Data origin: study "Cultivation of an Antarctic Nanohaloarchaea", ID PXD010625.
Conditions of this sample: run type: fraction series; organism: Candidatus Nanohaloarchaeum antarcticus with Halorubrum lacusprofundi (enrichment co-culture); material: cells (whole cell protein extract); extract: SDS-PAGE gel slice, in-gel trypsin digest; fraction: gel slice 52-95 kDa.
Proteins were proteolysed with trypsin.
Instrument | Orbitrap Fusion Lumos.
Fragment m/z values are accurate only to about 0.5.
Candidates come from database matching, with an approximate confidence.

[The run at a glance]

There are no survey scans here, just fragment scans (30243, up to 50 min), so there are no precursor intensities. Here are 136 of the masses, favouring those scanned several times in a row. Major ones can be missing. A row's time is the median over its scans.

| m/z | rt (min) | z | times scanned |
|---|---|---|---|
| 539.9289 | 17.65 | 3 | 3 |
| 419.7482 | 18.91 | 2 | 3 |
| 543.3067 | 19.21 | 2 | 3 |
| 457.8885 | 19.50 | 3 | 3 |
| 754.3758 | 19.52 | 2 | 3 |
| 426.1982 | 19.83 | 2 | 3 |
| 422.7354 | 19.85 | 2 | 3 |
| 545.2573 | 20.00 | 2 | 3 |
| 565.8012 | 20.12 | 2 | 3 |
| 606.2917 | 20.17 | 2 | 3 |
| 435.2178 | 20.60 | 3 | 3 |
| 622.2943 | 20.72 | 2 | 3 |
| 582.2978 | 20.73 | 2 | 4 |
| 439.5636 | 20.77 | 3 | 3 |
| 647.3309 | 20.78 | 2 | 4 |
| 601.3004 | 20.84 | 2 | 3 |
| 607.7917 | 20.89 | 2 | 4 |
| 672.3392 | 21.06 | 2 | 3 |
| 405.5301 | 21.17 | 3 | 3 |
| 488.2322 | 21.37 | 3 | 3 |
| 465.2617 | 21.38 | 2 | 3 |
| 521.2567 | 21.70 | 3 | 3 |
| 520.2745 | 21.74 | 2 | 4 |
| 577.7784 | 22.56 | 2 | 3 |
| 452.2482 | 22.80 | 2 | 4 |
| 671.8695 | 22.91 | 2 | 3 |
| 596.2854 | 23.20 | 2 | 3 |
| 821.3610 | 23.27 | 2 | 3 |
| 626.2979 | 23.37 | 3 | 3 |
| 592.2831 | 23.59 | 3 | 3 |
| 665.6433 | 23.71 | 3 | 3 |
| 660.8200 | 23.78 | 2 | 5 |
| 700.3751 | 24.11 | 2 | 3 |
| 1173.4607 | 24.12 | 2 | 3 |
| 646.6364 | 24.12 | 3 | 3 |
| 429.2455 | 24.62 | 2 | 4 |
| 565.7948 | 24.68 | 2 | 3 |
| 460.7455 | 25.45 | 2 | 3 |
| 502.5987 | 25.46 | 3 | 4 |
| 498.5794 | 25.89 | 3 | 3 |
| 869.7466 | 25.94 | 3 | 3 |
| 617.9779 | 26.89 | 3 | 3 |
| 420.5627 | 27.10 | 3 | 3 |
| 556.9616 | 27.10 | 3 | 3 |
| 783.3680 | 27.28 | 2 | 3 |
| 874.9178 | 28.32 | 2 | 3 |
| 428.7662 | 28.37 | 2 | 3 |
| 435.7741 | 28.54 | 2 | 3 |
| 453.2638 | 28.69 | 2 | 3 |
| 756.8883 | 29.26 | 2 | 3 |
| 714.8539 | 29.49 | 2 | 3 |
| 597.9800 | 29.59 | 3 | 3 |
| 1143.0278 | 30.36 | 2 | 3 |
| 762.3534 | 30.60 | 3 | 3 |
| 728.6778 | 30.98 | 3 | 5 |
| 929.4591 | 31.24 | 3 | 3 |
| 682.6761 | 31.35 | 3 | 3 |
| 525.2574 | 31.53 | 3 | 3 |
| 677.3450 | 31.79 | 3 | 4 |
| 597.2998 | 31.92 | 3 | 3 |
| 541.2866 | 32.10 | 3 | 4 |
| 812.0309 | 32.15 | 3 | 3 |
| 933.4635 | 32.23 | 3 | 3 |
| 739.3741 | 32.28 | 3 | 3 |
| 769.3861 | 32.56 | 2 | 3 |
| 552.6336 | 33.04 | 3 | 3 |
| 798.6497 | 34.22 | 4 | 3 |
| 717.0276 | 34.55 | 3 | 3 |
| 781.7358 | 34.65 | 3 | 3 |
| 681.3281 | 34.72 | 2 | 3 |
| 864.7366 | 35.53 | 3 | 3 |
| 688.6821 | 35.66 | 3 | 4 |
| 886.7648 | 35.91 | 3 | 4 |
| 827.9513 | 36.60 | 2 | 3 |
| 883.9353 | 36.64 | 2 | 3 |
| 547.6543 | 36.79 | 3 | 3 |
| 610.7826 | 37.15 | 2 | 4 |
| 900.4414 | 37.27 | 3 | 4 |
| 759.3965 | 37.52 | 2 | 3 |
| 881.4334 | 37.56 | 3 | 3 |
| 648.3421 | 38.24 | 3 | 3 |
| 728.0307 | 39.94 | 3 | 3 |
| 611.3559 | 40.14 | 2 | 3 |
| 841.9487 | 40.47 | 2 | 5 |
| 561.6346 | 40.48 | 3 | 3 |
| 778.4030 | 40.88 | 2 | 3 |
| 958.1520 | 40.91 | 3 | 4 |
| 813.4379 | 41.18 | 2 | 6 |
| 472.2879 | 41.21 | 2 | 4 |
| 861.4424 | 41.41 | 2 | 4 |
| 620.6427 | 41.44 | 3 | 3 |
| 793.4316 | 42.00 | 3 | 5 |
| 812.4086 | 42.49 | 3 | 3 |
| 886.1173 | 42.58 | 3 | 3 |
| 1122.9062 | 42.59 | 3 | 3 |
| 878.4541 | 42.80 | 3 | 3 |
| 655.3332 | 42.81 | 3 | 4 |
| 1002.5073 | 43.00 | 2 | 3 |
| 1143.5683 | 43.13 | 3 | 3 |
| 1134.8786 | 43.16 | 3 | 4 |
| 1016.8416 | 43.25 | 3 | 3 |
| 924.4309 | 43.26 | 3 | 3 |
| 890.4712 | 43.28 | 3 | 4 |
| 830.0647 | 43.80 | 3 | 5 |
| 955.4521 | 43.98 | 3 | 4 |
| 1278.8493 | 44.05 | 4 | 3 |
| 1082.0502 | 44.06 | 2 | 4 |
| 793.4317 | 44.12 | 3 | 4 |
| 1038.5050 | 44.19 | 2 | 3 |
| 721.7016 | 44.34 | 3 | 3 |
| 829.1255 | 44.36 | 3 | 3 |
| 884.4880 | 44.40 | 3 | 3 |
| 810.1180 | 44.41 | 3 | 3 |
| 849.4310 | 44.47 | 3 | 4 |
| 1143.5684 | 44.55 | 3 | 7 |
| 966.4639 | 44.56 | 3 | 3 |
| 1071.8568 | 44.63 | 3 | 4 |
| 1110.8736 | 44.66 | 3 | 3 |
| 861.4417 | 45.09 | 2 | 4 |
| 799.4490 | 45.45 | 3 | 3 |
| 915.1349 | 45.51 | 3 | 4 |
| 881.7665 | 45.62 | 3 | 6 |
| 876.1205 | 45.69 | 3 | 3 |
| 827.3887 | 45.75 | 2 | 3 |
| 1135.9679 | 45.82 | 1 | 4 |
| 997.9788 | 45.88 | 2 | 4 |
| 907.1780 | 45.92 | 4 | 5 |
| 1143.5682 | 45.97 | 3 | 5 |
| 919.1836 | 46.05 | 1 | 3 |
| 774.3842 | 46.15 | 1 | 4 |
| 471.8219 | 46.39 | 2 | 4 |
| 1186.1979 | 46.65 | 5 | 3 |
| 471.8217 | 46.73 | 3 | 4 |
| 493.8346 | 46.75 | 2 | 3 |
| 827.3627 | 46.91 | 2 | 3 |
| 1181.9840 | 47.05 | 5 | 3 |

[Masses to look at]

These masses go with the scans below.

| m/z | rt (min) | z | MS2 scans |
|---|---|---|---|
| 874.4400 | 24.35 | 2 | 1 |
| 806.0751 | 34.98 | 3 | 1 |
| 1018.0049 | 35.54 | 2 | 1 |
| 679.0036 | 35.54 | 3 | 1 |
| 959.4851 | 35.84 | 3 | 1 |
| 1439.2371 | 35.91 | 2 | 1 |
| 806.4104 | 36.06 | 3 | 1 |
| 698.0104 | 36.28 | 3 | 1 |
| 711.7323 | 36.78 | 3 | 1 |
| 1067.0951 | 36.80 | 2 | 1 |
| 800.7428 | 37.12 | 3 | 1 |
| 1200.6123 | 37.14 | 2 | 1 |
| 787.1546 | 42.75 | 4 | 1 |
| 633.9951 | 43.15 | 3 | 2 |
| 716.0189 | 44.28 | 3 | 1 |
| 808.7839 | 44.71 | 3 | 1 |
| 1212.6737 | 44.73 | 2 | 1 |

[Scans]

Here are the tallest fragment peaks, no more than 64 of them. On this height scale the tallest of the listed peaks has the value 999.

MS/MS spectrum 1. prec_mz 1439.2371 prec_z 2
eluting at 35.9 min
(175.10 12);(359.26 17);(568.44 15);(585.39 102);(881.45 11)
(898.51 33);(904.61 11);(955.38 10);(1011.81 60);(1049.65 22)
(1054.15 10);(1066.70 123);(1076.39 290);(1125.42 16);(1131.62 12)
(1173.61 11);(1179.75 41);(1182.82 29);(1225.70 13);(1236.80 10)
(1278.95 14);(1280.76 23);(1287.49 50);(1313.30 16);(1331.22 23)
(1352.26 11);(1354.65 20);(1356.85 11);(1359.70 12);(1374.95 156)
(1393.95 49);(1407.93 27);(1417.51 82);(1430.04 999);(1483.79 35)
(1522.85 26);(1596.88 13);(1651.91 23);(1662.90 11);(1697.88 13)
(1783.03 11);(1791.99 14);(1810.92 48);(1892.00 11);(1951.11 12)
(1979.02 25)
Peak annotations:
359.26,y3
585.39,y5
898.51,y8
1011.81,y18++
1049.65,y10-NH3
1066.70,y10
1076.39,y19++
1179.75,y11
1225.70,b11
1280.76,y12
1287.49,y23++
1354.65,b12
1393.95,y13
1430.04,parent-H2O++
1483.79,b13
1522.85,y14
1596.88,b14
1651.91,y15
1697.88,b15
1810.92,b16
1979.02,b18
Match: ESSPLPDELTREELTLPAPSEPEIAR with an M+1 precursor (confidence 99%)

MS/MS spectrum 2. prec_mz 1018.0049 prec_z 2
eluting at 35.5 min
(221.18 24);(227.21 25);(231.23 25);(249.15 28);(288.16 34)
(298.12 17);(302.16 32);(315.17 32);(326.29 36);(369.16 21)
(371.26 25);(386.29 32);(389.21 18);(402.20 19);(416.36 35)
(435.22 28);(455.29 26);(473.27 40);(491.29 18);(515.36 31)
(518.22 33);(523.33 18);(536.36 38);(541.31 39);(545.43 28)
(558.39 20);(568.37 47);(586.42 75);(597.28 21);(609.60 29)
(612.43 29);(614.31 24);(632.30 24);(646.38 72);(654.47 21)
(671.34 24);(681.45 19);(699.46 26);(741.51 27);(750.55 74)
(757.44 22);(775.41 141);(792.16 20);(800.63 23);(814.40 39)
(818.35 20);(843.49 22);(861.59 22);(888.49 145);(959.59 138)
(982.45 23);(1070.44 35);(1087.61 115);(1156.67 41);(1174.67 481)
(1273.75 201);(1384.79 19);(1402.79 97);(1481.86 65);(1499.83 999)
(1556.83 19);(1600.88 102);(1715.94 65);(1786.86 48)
Peak annotations:
221.18,a2
231.23,b2-H2O
249.15,b2
302.16,b3-H2O
416.36,y3
435.22,b4
518.22,b5-H2O
536.36,b5
545.43,y4
646.38,y5
750.55,y13++
757.44,y6-H2O
775.41,y6
843.49,b8-H2O
861.59,b8
888.49,y7
959.59,y8
1087.61,y9
1156.67,y10-H2O
1174.67,y10
1273.75,y11
1384.79,y12-H2O
1402.79,y12
1481.86,y13-H2O
1499.83,y13
1600.88,y14
1786.86,y16
Match: FTADTPEVSQAIETELQR (confidence 99%)

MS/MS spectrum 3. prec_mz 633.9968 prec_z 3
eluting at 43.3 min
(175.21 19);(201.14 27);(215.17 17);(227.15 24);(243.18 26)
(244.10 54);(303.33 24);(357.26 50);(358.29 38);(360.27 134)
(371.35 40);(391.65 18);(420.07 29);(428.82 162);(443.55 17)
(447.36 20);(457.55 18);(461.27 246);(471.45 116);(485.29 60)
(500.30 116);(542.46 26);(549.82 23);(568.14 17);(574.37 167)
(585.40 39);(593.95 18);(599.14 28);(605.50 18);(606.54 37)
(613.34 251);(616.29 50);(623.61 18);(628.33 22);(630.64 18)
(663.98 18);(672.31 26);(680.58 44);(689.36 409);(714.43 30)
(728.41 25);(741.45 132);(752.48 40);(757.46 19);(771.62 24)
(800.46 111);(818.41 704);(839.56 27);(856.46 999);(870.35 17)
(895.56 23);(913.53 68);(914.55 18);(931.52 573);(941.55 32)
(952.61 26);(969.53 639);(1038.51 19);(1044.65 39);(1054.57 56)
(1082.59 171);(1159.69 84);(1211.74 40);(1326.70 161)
Peak annotations:
201.14,b3++
244.10,a2
303.33,y2
360.27,y3
371.35,b6++
428.82,b7++
461.27,y4
485.29,b8++
574.37,y5
585.40,a5
606.54,b10++
613.34,b5
672.31,y6-NH3
689.36,y6
741.45,b6
800.46,y7-H2O
818.41,y7
856.46,b7
913.53,y8-H2O
914.55,y8-H2O isotope
931.52,y8
969.53,b8
1044.65,y9
1082.59,b9
1159.69,y10
1211.74,b10
1326.70,b11
Match: DREIVQDLLEDLTGQR (confidence 98%)

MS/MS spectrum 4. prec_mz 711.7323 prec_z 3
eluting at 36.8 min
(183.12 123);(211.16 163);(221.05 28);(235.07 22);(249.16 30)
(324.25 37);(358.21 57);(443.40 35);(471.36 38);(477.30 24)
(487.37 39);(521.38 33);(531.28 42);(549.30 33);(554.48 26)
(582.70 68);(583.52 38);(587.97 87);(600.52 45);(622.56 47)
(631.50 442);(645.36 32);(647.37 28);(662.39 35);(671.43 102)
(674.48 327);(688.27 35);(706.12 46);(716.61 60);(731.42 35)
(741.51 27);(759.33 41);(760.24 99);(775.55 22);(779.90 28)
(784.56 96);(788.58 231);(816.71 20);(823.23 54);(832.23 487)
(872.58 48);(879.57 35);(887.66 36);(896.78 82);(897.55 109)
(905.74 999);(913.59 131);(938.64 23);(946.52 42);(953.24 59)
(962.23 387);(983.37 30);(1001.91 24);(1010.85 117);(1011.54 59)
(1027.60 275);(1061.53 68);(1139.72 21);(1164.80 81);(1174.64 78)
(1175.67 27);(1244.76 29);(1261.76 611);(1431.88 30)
Peak annotations:
183.12,a2
211.16,b2
324.25,b3
471.36,b4
487.37,y4
600.52,y5
631.50,y11++
671.43,y6
674.48,y19+++ or a7
716.61,y13++
741.51,b8-H2O
760.24,y14++
784.56,y7
788.58,y15++
832.23,y16++
872.58,b9
896.78,y17-H2O++
905.74,y17++
913.59,y8
962.23,y18++
1010.85,y19++
1027.60,y9
1164.80,y10
1244.76,y11-NH3
1261.76,y11
1431.88,y13
Match: LPIFSGSGLPHNELALQIAR (confidence 99%)

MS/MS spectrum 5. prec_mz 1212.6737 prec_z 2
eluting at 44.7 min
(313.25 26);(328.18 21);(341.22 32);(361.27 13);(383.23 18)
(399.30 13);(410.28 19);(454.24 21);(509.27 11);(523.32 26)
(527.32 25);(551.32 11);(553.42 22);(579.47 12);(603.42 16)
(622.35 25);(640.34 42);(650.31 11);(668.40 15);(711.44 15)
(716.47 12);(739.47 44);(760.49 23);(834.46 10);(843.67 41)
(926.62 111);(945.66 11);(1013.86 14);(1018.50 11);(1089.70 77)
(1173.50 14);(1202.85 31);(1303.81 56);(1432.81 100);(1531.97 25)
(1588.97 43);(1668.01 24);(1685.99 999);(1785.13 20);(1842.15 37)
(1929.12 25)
Peak annotations:
328.18,b3
361.27,y3
399.30,b4
603.42,y5
622.35,b7-H2O
640.34,b7
716.47,y6
739.47,b8
843.67,y15++
926.62,y8
1089.70,y9
1202.85,y10
1303.81,y11
1432.81,y12
1531.97,y13
1588.97,y14
1668.01,y15-H2O
1685.99,y15
1842.15,y17
1929.12,y18
Match: LVDAPSGVPGVETLYPLLLESVR (confidence 99%)

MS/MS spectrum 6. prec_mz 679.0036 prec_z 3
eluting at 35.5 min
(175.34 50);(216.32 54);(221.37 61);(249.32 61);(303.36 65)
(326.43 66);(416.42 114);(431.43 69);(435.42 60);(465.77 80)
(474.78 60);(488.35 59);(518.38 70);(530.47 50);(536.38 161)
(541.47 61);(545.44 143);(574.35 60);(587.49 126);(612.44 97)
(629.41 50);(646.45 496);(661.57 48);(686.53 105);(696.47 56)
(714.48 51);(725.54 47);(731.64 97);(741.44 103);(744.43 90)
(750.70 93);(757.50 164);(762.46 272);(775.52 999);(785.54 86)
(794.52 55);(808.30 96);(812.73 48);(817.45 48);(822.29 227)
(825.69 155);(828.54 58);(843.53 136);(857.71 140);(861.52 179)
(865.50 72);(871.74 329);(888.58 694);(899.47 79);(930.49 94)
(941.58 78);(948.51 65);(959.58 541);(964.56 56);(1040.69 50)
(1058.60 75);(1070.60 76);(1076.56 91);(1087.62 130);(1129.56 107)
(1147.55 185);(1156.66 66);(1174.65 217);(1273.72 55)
Same neutral mass as scan 2, at another charge and at about the same time. Recurring here: that scan's y5, y6, y7, y8, y9, y10, y11 and y13++.
Peak annotations:
175.34,y1
249.32,b2
303.36,y2
416.42,y3
435.42,b4
465.77,b9-H2O++
474.78,b9++
518.38,b5-H2O
536.38,b5
545.44,y4
574.35,b11++
629.41,y5-NH3
646.45,y5
686.53,b13-H2O++
741.44,y13-H2O++
744.43,b7-H2O
750.70,y13++
757.50,y6-H2O
762.46,b7
775.52,y6
843.53,b8-H2O
861.52,b8
888.58,y7
930.49,b9-H2O
941.58,y8-H2O
948.51,b9
959.58,y8
1058.60,b10-H2O
1076.56,b10
1087.62,y9
1129.56,b11-H2O
1147.55,b11
1156.66,y10-H2O
1174.65,y10
1273.72,y11
Match: FTADTPEVSQAIETELQR (confidence 99%)

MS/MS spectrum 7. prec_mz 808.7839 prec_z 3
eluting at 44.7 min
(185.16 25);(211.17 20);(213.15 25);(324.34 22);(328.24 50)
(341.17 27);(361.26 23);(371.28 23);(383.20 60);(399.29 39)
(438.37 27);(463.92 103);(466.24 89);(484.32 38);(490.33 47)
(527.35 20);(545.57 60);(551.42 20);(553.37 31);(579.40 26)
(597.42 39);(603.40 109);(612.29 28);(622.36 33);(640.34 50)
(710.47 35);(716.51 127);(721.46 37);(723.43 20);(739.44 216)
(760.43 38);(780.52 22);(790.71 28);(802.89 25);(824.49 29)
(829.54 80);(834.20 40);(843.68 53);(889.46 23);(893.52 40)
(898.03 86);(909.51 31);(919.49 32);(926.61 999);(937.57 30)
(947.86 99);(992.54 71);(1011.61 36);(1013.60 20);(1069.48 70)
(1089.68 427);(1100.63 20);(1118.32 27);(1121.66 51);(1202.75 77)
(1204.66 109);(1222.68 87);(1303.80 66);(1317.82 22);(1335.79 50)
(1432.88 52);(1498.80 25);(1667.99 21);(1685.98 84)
Same neutral mass as scan 5, in a different charge state and at about the same time. The peaks in common include that scan's y6, y8, y9, y10, y11, y12, y15 and y15++.
Peak annotations:
185.16,a2
213.15,b2
328.24,b3
361.26,y3
371.28,a4
399.29,b4
463.92,y8++
490.33,y4
603.40,y5
622.36,b7-H2O
640.34,b7
716.51,y6
721.46,b8-H2O
739.44,b8
829.54,y7
843.68,y15++
893.52,b10
909.51,y8-NH3
926.61,y8
992.54,b11
1089.68,y9
1121.66,b12
1202.75,y10
1204.66,b13-H2O
1222.68,b13
1303.80,y11
1317.82,b14-H2O
1335.79,b14
1432.88,y12
1498.80,b15
1667.99,y15-H2O
1685.98,y15
Match: LVDAPSGVPGVETLYPLLLESVR (confidence 99%)

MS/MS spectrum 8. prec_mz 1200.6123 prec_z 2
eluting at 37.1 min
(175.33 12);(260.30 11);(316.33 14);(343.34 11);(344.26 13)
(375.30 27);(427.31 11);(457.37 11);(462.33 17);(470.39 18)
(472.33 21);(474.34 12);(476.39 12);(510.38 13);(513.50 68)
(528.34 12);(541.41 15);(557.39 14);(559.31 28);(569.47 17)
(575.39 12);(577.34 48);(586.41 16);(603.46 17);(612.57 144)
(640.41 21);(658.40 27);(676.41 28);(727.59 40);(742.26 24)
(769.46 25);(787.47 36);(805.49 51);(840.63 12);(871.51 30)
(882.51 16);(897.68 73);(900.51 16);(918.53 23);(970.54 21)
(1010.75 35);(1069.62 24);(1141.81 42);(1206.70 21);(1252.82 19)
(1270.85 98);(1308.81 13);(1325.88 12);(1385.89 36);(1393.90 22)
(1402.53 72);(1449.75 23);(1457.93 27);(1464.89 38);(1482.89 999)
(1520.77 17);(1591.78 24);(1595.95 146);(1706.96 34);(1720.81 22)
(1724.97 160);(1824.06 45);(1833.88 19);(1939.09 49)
Peak annotations:
462.33,b4
513.50,y4
559.31,b5-H2O
577.34,b5
612.57,y5
658.40,b6-H2O
676.41,b6
727.59,y6
742.26,y13++
787.47,b7-H2O
805.49,b7
840.63,y7
897.68,y8
900.51,b8-H2O
918.53,b8
1010.75,y9
1141.81,y10
1252.82,y11-H2O
1270.85,y11
1385.89,y12
1464.89,y13-H2O
1482.89,y13
1595.95,y14
1706.96,y15-H2O
1724.97,y15
1824.06,y16
1939.09,y17
Match: TTMQDVEIPDEMIGIDVPLKR (confidence 99%)

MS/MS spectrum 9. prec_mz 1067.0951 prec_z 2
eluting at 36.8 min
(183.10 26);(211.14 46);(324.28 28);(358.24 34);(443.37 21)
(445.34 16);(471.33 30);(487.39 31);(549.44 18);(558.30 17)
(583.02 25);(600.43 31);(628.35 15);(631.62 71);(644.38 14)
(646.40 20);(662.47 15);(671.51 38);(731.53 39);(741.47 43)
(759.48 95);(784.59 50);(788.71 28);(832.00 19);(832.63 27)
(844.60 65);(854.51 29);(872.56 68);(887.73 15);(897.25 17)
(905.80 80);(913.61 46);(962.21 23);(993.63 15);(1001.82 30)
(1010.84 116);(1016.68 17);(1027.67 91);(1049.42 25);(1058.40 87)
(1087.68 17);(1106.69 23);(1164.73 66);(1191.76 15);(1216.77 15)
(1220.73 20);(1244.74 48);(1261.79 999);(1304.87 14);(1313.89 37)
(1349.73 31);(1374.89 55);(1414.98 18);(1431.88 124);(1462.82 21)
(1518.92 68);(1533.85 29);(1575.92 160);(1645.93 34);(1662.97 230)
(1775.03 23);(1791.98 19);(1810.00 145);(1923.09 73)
Same neutral mass as scan 4, at another charge and at about the same time. Shared peaks include that scan's y10, y11, y11++, y13, y15++, y17++, y18++ and y19++.
Peak annotations:
183.10,a2
211.14,b2
324.28,b3
443.37,a4
471.33,b4
487.39,y4
583.02,y10++
600.43,y5
631.62,y11++
671.51,y6
731.53,a8
741.47,b8-H2O
759.48,b8
784.59,y7
788.71,y15++
844.60,a9
854.51,b9-H2O
872.56,b9
905.80,y17++
913.61,y8
962.21,y18++
1010.84,y19++
1027.67,y9
1058.40,parent-H2O++
1106.69,b11
1164.73,y10
1220.73,b12
1244.74,y11-NH3
1261.79,y11
1349.73,b13
1374.89,y12
1431.88,y13
1462.82,b14
1518.92,y14
1533.85,b15
1575.92,y15
1645.93,y16-NH3
1662.97,y16
1775.03,b17
1791.98,y17-H2O
1810.00,y17
1923.09,y18
Match: LPIFSGSGLPHNELALQIAR (confidence 99%)

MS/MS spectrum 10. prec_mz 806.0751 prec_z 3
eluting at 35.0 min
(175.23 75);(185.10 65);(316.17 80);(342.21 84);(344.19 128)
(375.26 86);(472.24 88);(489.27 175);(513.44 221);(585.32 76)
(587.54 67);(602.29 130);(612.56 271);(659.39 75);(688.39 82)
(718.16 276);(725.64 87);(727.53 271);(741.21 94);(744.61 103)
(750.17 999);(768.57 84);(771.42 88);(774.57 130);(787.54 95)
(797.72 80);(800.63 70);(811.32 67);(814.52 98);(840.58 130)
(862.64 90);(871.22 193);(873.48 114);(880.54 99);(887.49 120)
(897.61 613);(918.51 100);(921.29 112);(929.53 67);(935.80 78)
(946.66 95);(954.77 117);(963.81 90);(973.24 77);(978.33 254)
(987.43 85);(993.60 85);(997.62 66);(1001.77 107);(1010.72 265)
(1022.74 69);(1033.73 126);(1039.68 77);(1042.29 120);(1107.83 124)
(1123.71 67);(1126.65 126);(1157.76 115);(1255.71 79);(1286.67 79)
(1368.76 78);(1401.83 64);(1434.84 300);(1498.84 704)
Compared with scan 8, this peptide measures about 15.99 Da heavier. The peaks in common include that scan's b8, y4, y5, y6, y7, y8 and y9. Moved by the same mass, divided by the ion's charge: scan 8's y10 to 1157.76, y11 to 1286.67, y12 to 1401.83, y13 to 1498.84, y13++ to 750.17.
Peak annotations:
185.10,b2-H2O
316.17,b3-H2O
513.44,y4
612.56,y5
659.39,b6-NH3
727.53,y6
741.21,y13-H2O++
750.17,y13++
797.72,y14-H2O++
840.58,y7
871.22,y15++
880.54,y8-NH3
897.61,y8
918.51,b8
978.33,y17++
993.60,y9-NH3
997.62,b9-H2O
1010.72,y9
1042.29,y18++
1107.83,y19++
1157.76,y10
1286.67,y11
1401.83,y12
1498.84,y13
Match: TTMQDVEIPDEM[Oxidation]IGIDVPLKR (confidence 99%)

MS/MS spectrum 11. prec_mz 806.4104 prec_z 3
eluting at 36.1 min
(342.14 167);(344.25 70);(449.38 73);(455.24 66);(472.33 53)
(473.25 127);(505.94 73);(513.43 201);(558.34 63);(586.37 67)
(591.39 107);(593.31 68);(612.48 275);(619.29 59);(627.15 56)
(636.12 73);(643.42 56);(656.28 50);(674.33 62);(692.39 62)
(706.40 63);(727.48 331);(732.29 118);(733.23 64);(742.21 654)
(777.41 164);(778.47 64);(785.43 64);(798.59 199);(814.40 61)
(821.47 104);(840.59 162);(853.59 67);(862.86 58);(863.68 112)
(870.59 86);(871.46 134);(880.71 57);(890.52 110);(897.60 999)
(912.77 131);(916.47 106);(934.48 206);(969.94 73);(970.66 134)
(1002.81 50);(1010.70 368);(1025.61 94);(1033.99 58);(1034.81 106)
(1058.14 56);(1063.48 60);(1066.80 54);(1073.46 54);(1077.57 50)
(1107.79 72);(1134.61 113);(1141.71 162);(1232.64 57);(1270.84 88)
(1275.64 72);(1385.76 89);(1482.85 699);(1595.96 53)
Peak annotations:
449.38,y8++
505.94,y9++
513.43,y4
593.31,b5
612.48,y5
636.12,y11++
674.33,b6-H2O
692.39,b6
727.48,y6
742.21,y13++
798.59,y14++
821.47,b7
840.59,y7
897.60,y8
912.77,y16++
916.47,b8-H2O
934.48,b8
969.94,y17++
1010.70,y9
1033.99,y18++
1107.79,y19++
1141.71,y10
1270.84,y11
1275.64,b11
1385.76,y12
1482.85,y13
1595.96,y14
Match: TTM[Oxidation]QDVEIPDEMIGIDVPLKR with an M+1 precursor (confidence 99%)

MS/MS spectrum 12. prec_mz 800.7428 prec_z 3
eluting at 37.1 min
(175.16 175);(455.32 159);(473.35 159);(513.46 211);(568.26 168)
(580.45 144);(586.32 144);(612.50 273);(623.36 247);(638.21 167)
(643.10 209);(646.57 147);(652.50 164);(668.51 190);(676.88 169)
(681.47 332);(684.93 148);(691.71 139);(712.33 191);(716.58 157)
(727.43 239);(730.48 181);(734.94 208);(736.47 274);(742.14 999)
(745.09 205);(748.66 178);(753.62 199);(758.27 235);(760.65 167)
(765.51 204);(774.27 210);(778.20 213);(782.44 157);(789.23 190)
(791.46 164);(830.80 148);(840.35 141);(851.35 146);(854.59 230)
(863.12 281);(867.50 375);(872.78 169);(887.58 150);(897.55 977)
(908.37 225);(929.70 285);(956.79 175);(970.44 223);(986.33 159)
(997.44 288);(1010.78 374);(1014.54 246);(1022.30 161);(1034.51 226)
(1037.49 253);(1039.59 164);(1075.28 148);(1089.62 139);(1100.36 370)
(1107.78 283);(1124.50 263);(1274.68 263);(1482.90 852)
Same neutral mass as scan 8, at another charge and at about the same time. Shared peaks include scan 8's y4, y5, y6, y7, y8, y9, y13 and y13++.
Peak annotations:
175.16,y1
513.46,y4
612.50,y5
727.43,y6
742.14,y13++
840.35,y7
863.12,y15++
897.55,y8
970.44,y17++
997.44,b9-H2O
1010.78,y9
1034.51,y18++
1482.90,y13
Match: TTMQDVEIPDEMIGIDVPLKR (confidence 99%)

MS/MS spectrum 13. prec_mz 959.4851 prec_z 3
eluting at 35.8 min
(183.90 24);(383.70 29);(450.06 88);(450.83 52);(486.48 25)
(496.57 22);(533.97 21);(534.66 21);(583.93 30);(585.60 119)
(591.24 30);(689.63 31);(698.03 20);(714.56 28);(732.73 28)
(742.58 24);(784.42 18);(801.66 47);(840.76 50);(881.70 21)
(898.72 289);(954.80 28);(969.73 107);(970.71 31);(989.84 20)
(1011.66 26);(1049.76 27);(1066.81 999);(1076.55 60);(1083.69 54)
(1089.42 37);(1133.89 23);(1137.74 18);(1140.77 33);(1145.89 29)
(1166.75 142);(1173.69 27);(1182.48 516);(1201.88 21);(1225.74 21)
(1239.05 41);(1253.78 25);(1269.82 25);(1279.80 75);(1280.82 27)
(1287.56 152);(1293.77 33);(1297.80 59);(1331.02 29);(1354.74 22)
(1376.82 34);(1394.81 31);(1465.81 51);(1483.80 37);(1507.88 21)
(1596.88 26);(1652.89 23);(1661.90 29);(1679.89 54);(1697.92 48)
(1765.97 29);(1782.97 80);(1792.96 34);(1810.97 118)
Peak annotations:
450.06,y8++
486.48,a5
496.57,b5-H2O
533.97,y10++
585.60,y5
714.56,y6
742.58,b13++
801.66,y7
840.76,b15-H2O++
898.72,y8
954.80,b17++
969.73,y9
970.71,y9 isotope
1011.66,y18++
1049.76,y10-NH3
1066.81,y10
1076.55,y19++
1133.89,y20++
1182.48,y21++
1225.74,b11
1239.05,y22++
1287.56,y23++
1331.02,y24++
1354.74,b12
1465.81,b13-H2O
1483.80,b13
1596.88,b14
1697.92,b15
1810.97,b16
Match: ESSPLPDELTREELTLPAPSEPEIAR (confidence 99%)

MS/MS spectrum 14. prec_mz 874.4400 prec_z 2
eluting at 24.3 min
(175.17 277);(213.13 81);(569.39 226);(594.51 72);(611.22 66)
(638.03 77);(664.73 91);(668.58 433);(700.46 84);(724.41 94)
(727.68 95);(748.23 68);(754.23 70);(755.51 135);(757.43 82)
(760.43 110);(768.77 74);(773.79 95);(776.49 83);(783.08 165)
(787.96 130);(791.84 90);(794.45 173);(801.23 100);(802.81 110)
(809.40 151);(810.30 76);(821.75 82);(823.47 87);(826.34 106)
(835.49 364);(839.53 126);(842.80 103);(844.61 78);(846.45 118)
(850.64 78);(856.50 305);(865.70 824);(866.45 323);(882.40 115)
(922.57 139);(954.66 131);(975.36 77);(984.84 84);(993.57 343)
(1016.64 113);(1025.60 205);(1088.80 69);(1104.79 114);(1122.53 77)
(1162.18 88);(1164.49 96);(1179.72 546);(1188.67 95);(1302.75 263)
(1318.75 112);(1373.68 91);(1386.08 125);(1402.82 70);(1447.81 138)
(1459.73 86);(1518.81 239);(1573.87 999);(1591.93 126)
Peak annotations:
175.17,y1
213.13,b2
569.39,b5
668.58,y13++
755.51,b7
768.77,y15++
776.49,y7-H2O
794.45,y7
865.70,parent-H2O++
922.57,y9
954.66,b10
993.57,y10
1025.60,b11
1122.53,y11
1179.72,y12
1188.67,b12
1302.75,b13
1318.75,y13-NH3
1447.81,y14-NH3
1518.81,y15-NH3
1573.87,b16
Match: IVAERGEAGAAYNVGDR (confidence 99%)

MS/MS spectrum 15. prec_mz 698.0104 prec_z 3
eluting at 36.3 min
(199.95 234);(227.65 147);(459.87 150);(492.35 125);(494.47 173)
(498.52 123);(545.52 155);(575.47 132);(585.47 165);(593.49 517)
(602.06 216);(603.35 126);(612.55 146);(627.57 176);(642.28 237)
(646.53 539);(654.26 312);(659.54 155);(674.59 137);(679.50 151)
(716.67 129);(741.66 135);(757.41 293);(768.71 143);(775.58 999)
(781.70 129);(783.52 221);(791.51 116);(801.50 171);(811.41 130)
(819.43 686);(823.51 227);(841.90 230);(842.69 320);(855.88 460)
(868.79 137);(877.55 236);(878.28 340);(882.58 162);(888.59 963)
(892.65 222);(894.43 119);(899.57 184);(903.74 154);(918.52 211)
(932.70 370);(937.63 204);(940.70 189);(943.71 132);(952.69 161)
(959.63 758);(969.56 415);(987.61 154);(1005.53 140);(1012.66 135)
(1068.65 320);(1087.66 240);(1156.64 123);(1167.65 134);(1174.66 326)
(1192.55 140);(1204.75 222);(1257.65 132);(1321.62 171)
Relative to scan 2, this peptide measures about 57.01 Da heavier. Recurring here: scan 2's y4, y5, y6, y7, y8, y9 and y10. Moved by the same mass: that scan's b4 to 492.35, b5 to 593.49, b8 to 918.52.
Peak annotations:
492.35,b4
494.47,b9-H2O++
545.52,y4
593.49,b5
646.53,y5
659.54,b12++
741.66,y13-H2O++
775.58,y6
791.51,a7
819.43,b7
888.59,y7
918.52,b8
959.63,y8
1005.53,b9
1087.66,y9
1174.66,y10
1204.75,b11
Match: [Carbamidomethyl]-FTADTPEVSQAIETELQR (confidence 70%)

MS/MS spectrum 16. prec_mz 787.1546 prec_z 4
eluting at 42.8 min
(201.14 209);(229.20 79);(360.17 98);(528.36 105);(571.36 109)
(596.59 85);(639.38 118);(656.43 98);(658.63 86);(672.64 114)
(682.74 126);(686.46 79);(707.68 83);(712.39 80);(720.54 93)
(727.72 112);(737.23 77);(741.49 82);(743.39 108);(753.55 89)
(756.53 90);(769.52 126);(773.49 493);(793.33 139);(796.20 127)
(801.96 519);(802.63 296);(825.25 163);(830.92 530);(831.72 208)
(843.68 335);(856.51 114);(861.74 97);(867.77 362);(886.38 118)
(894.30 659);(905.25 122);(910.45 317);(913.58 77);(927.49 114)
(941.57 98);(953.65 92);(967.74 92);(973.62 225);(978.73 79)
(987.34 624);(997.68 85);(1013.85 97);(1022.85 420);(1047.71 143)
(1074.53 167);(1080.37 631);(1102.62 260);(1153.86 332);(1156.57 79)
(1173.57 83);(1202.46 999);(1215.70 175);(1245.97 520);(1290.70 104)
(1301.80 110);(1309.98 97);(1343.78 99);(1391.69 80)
Peak annotations:
201.14,a2
229.20,b2
528.36,b5
639.38,b6-NH3
656.43,b6
672.64,y11++
737.23,y12++
743.39,b7
756.53,y6-NH3
773.49,y6
830.92,y21+++
843.68,y14++
913.58,b24+++
973.62,y8
987.34,b9
1074.53,a10
1102.62,y9
1156.57,b11-NH3
1173.57,b11
1215.70,y10
1343.78,y11
Match: DLGNQQSPFDAWVTLQ[Deamidated]KLESLPLRMEK with an M+1 precursor (confidence 65%); DLGN[Deamidated]QQSPFDAWVTLQKLESLPLRMEK with an M+1 precursor (confidence 10%); DLGNQQ[Deamidated]SPFDAWVTLQKLESLPLRMEK with an M+1 precursor (confidence 5%)

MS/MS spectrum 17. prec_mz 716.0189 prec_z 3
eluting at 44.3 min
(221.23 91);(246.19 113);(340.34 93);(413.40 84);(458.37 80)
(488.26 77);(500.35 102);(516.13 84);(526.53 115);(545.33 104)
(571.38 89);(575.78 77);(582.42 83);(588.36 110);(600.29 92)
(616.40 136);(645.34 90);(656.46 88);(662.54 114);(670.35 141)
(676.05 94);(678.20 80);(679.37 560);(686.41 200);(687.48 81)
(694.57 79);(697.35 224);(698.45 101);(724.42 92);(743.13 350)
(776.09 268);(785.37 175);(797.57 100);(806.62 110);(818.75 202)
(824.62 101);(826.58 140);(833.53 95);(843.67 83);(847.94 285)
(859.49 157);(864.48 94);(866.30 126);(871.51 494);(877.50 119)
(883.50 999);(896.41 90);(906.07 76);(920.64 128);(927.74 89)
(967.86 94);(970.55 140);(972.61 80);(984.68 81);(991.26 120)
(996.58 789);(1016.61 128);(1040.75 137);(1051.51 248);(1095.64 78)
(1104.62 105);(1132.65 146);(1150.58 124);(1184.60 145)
Peak annotations:
340.34,y5++
526.53,b9++
575.78,b10++
582.42,y4
662.54,y11++
679.37,y5
724.42,b6
785.37,y13++
826.58,y6
883.50,y7
972.61,y16++
996.58,y8
1051.51,b9
1095.64,y9
1150.58,b10
Match: SDYPNM[Oxidation]VNNVLGFPFLFR (confidence 95%)

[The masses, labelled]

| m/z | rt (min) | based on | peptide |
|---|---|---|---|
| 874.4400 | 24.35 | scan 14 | IVAERGEAGAAYNVGDR |
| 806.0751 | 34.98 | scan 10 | TTMQDVEIPDEM[Oxidation]IGIDVPLKR |
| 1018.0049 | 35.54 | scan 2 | FTADTPEVSQAIETELQR |
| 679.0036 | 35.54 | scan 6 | FTADTPEVSQAIETELQR |
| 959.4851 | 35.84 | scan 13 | ESSPLPDELTREELTLPAPSEPEIAR |
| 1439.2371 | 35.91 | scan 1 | ESSPLPDELTREELTLPAPSEPEIAR with an M+1 precursor |
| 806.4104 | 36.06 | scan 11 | TTM[Oxidation]QDVEIPDEMIGIDVPLKR with an M+1 precursor |
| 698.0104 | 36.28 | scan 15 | [Carbamidomethyl]-FTADTPEVSQAIETELQR (uncertain) |
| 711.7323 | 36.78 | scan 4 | LPIFSGSGLPHNELALQIAR |
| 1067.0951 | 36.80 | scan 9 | LPIFSGSGLPHNELALQIAR |
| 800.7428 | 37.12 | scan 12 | TTMQDVEIPDEMIGIDVPLKR |
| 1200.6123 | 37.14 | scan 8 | TTMQDVEIPDEMIGIDVPLKR |
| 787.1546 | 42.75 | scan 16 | DLGNQQSPFDAWVTLQ[Deamidated]KLESLPLRMEK with an M+1 precursor (uncertain) |
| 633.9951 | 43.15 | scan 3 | DREIVQDLLEDLTGQR |
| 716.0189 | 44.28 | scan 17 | SDYPNM[Oxidation]VNNVLGFPFLFR |
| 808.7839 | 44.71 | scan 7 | LVDAPSGVPGVETLYPLLLESVR |
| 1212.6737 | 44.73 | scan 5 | LVDAPSGVPGVETLYPLLLESVR |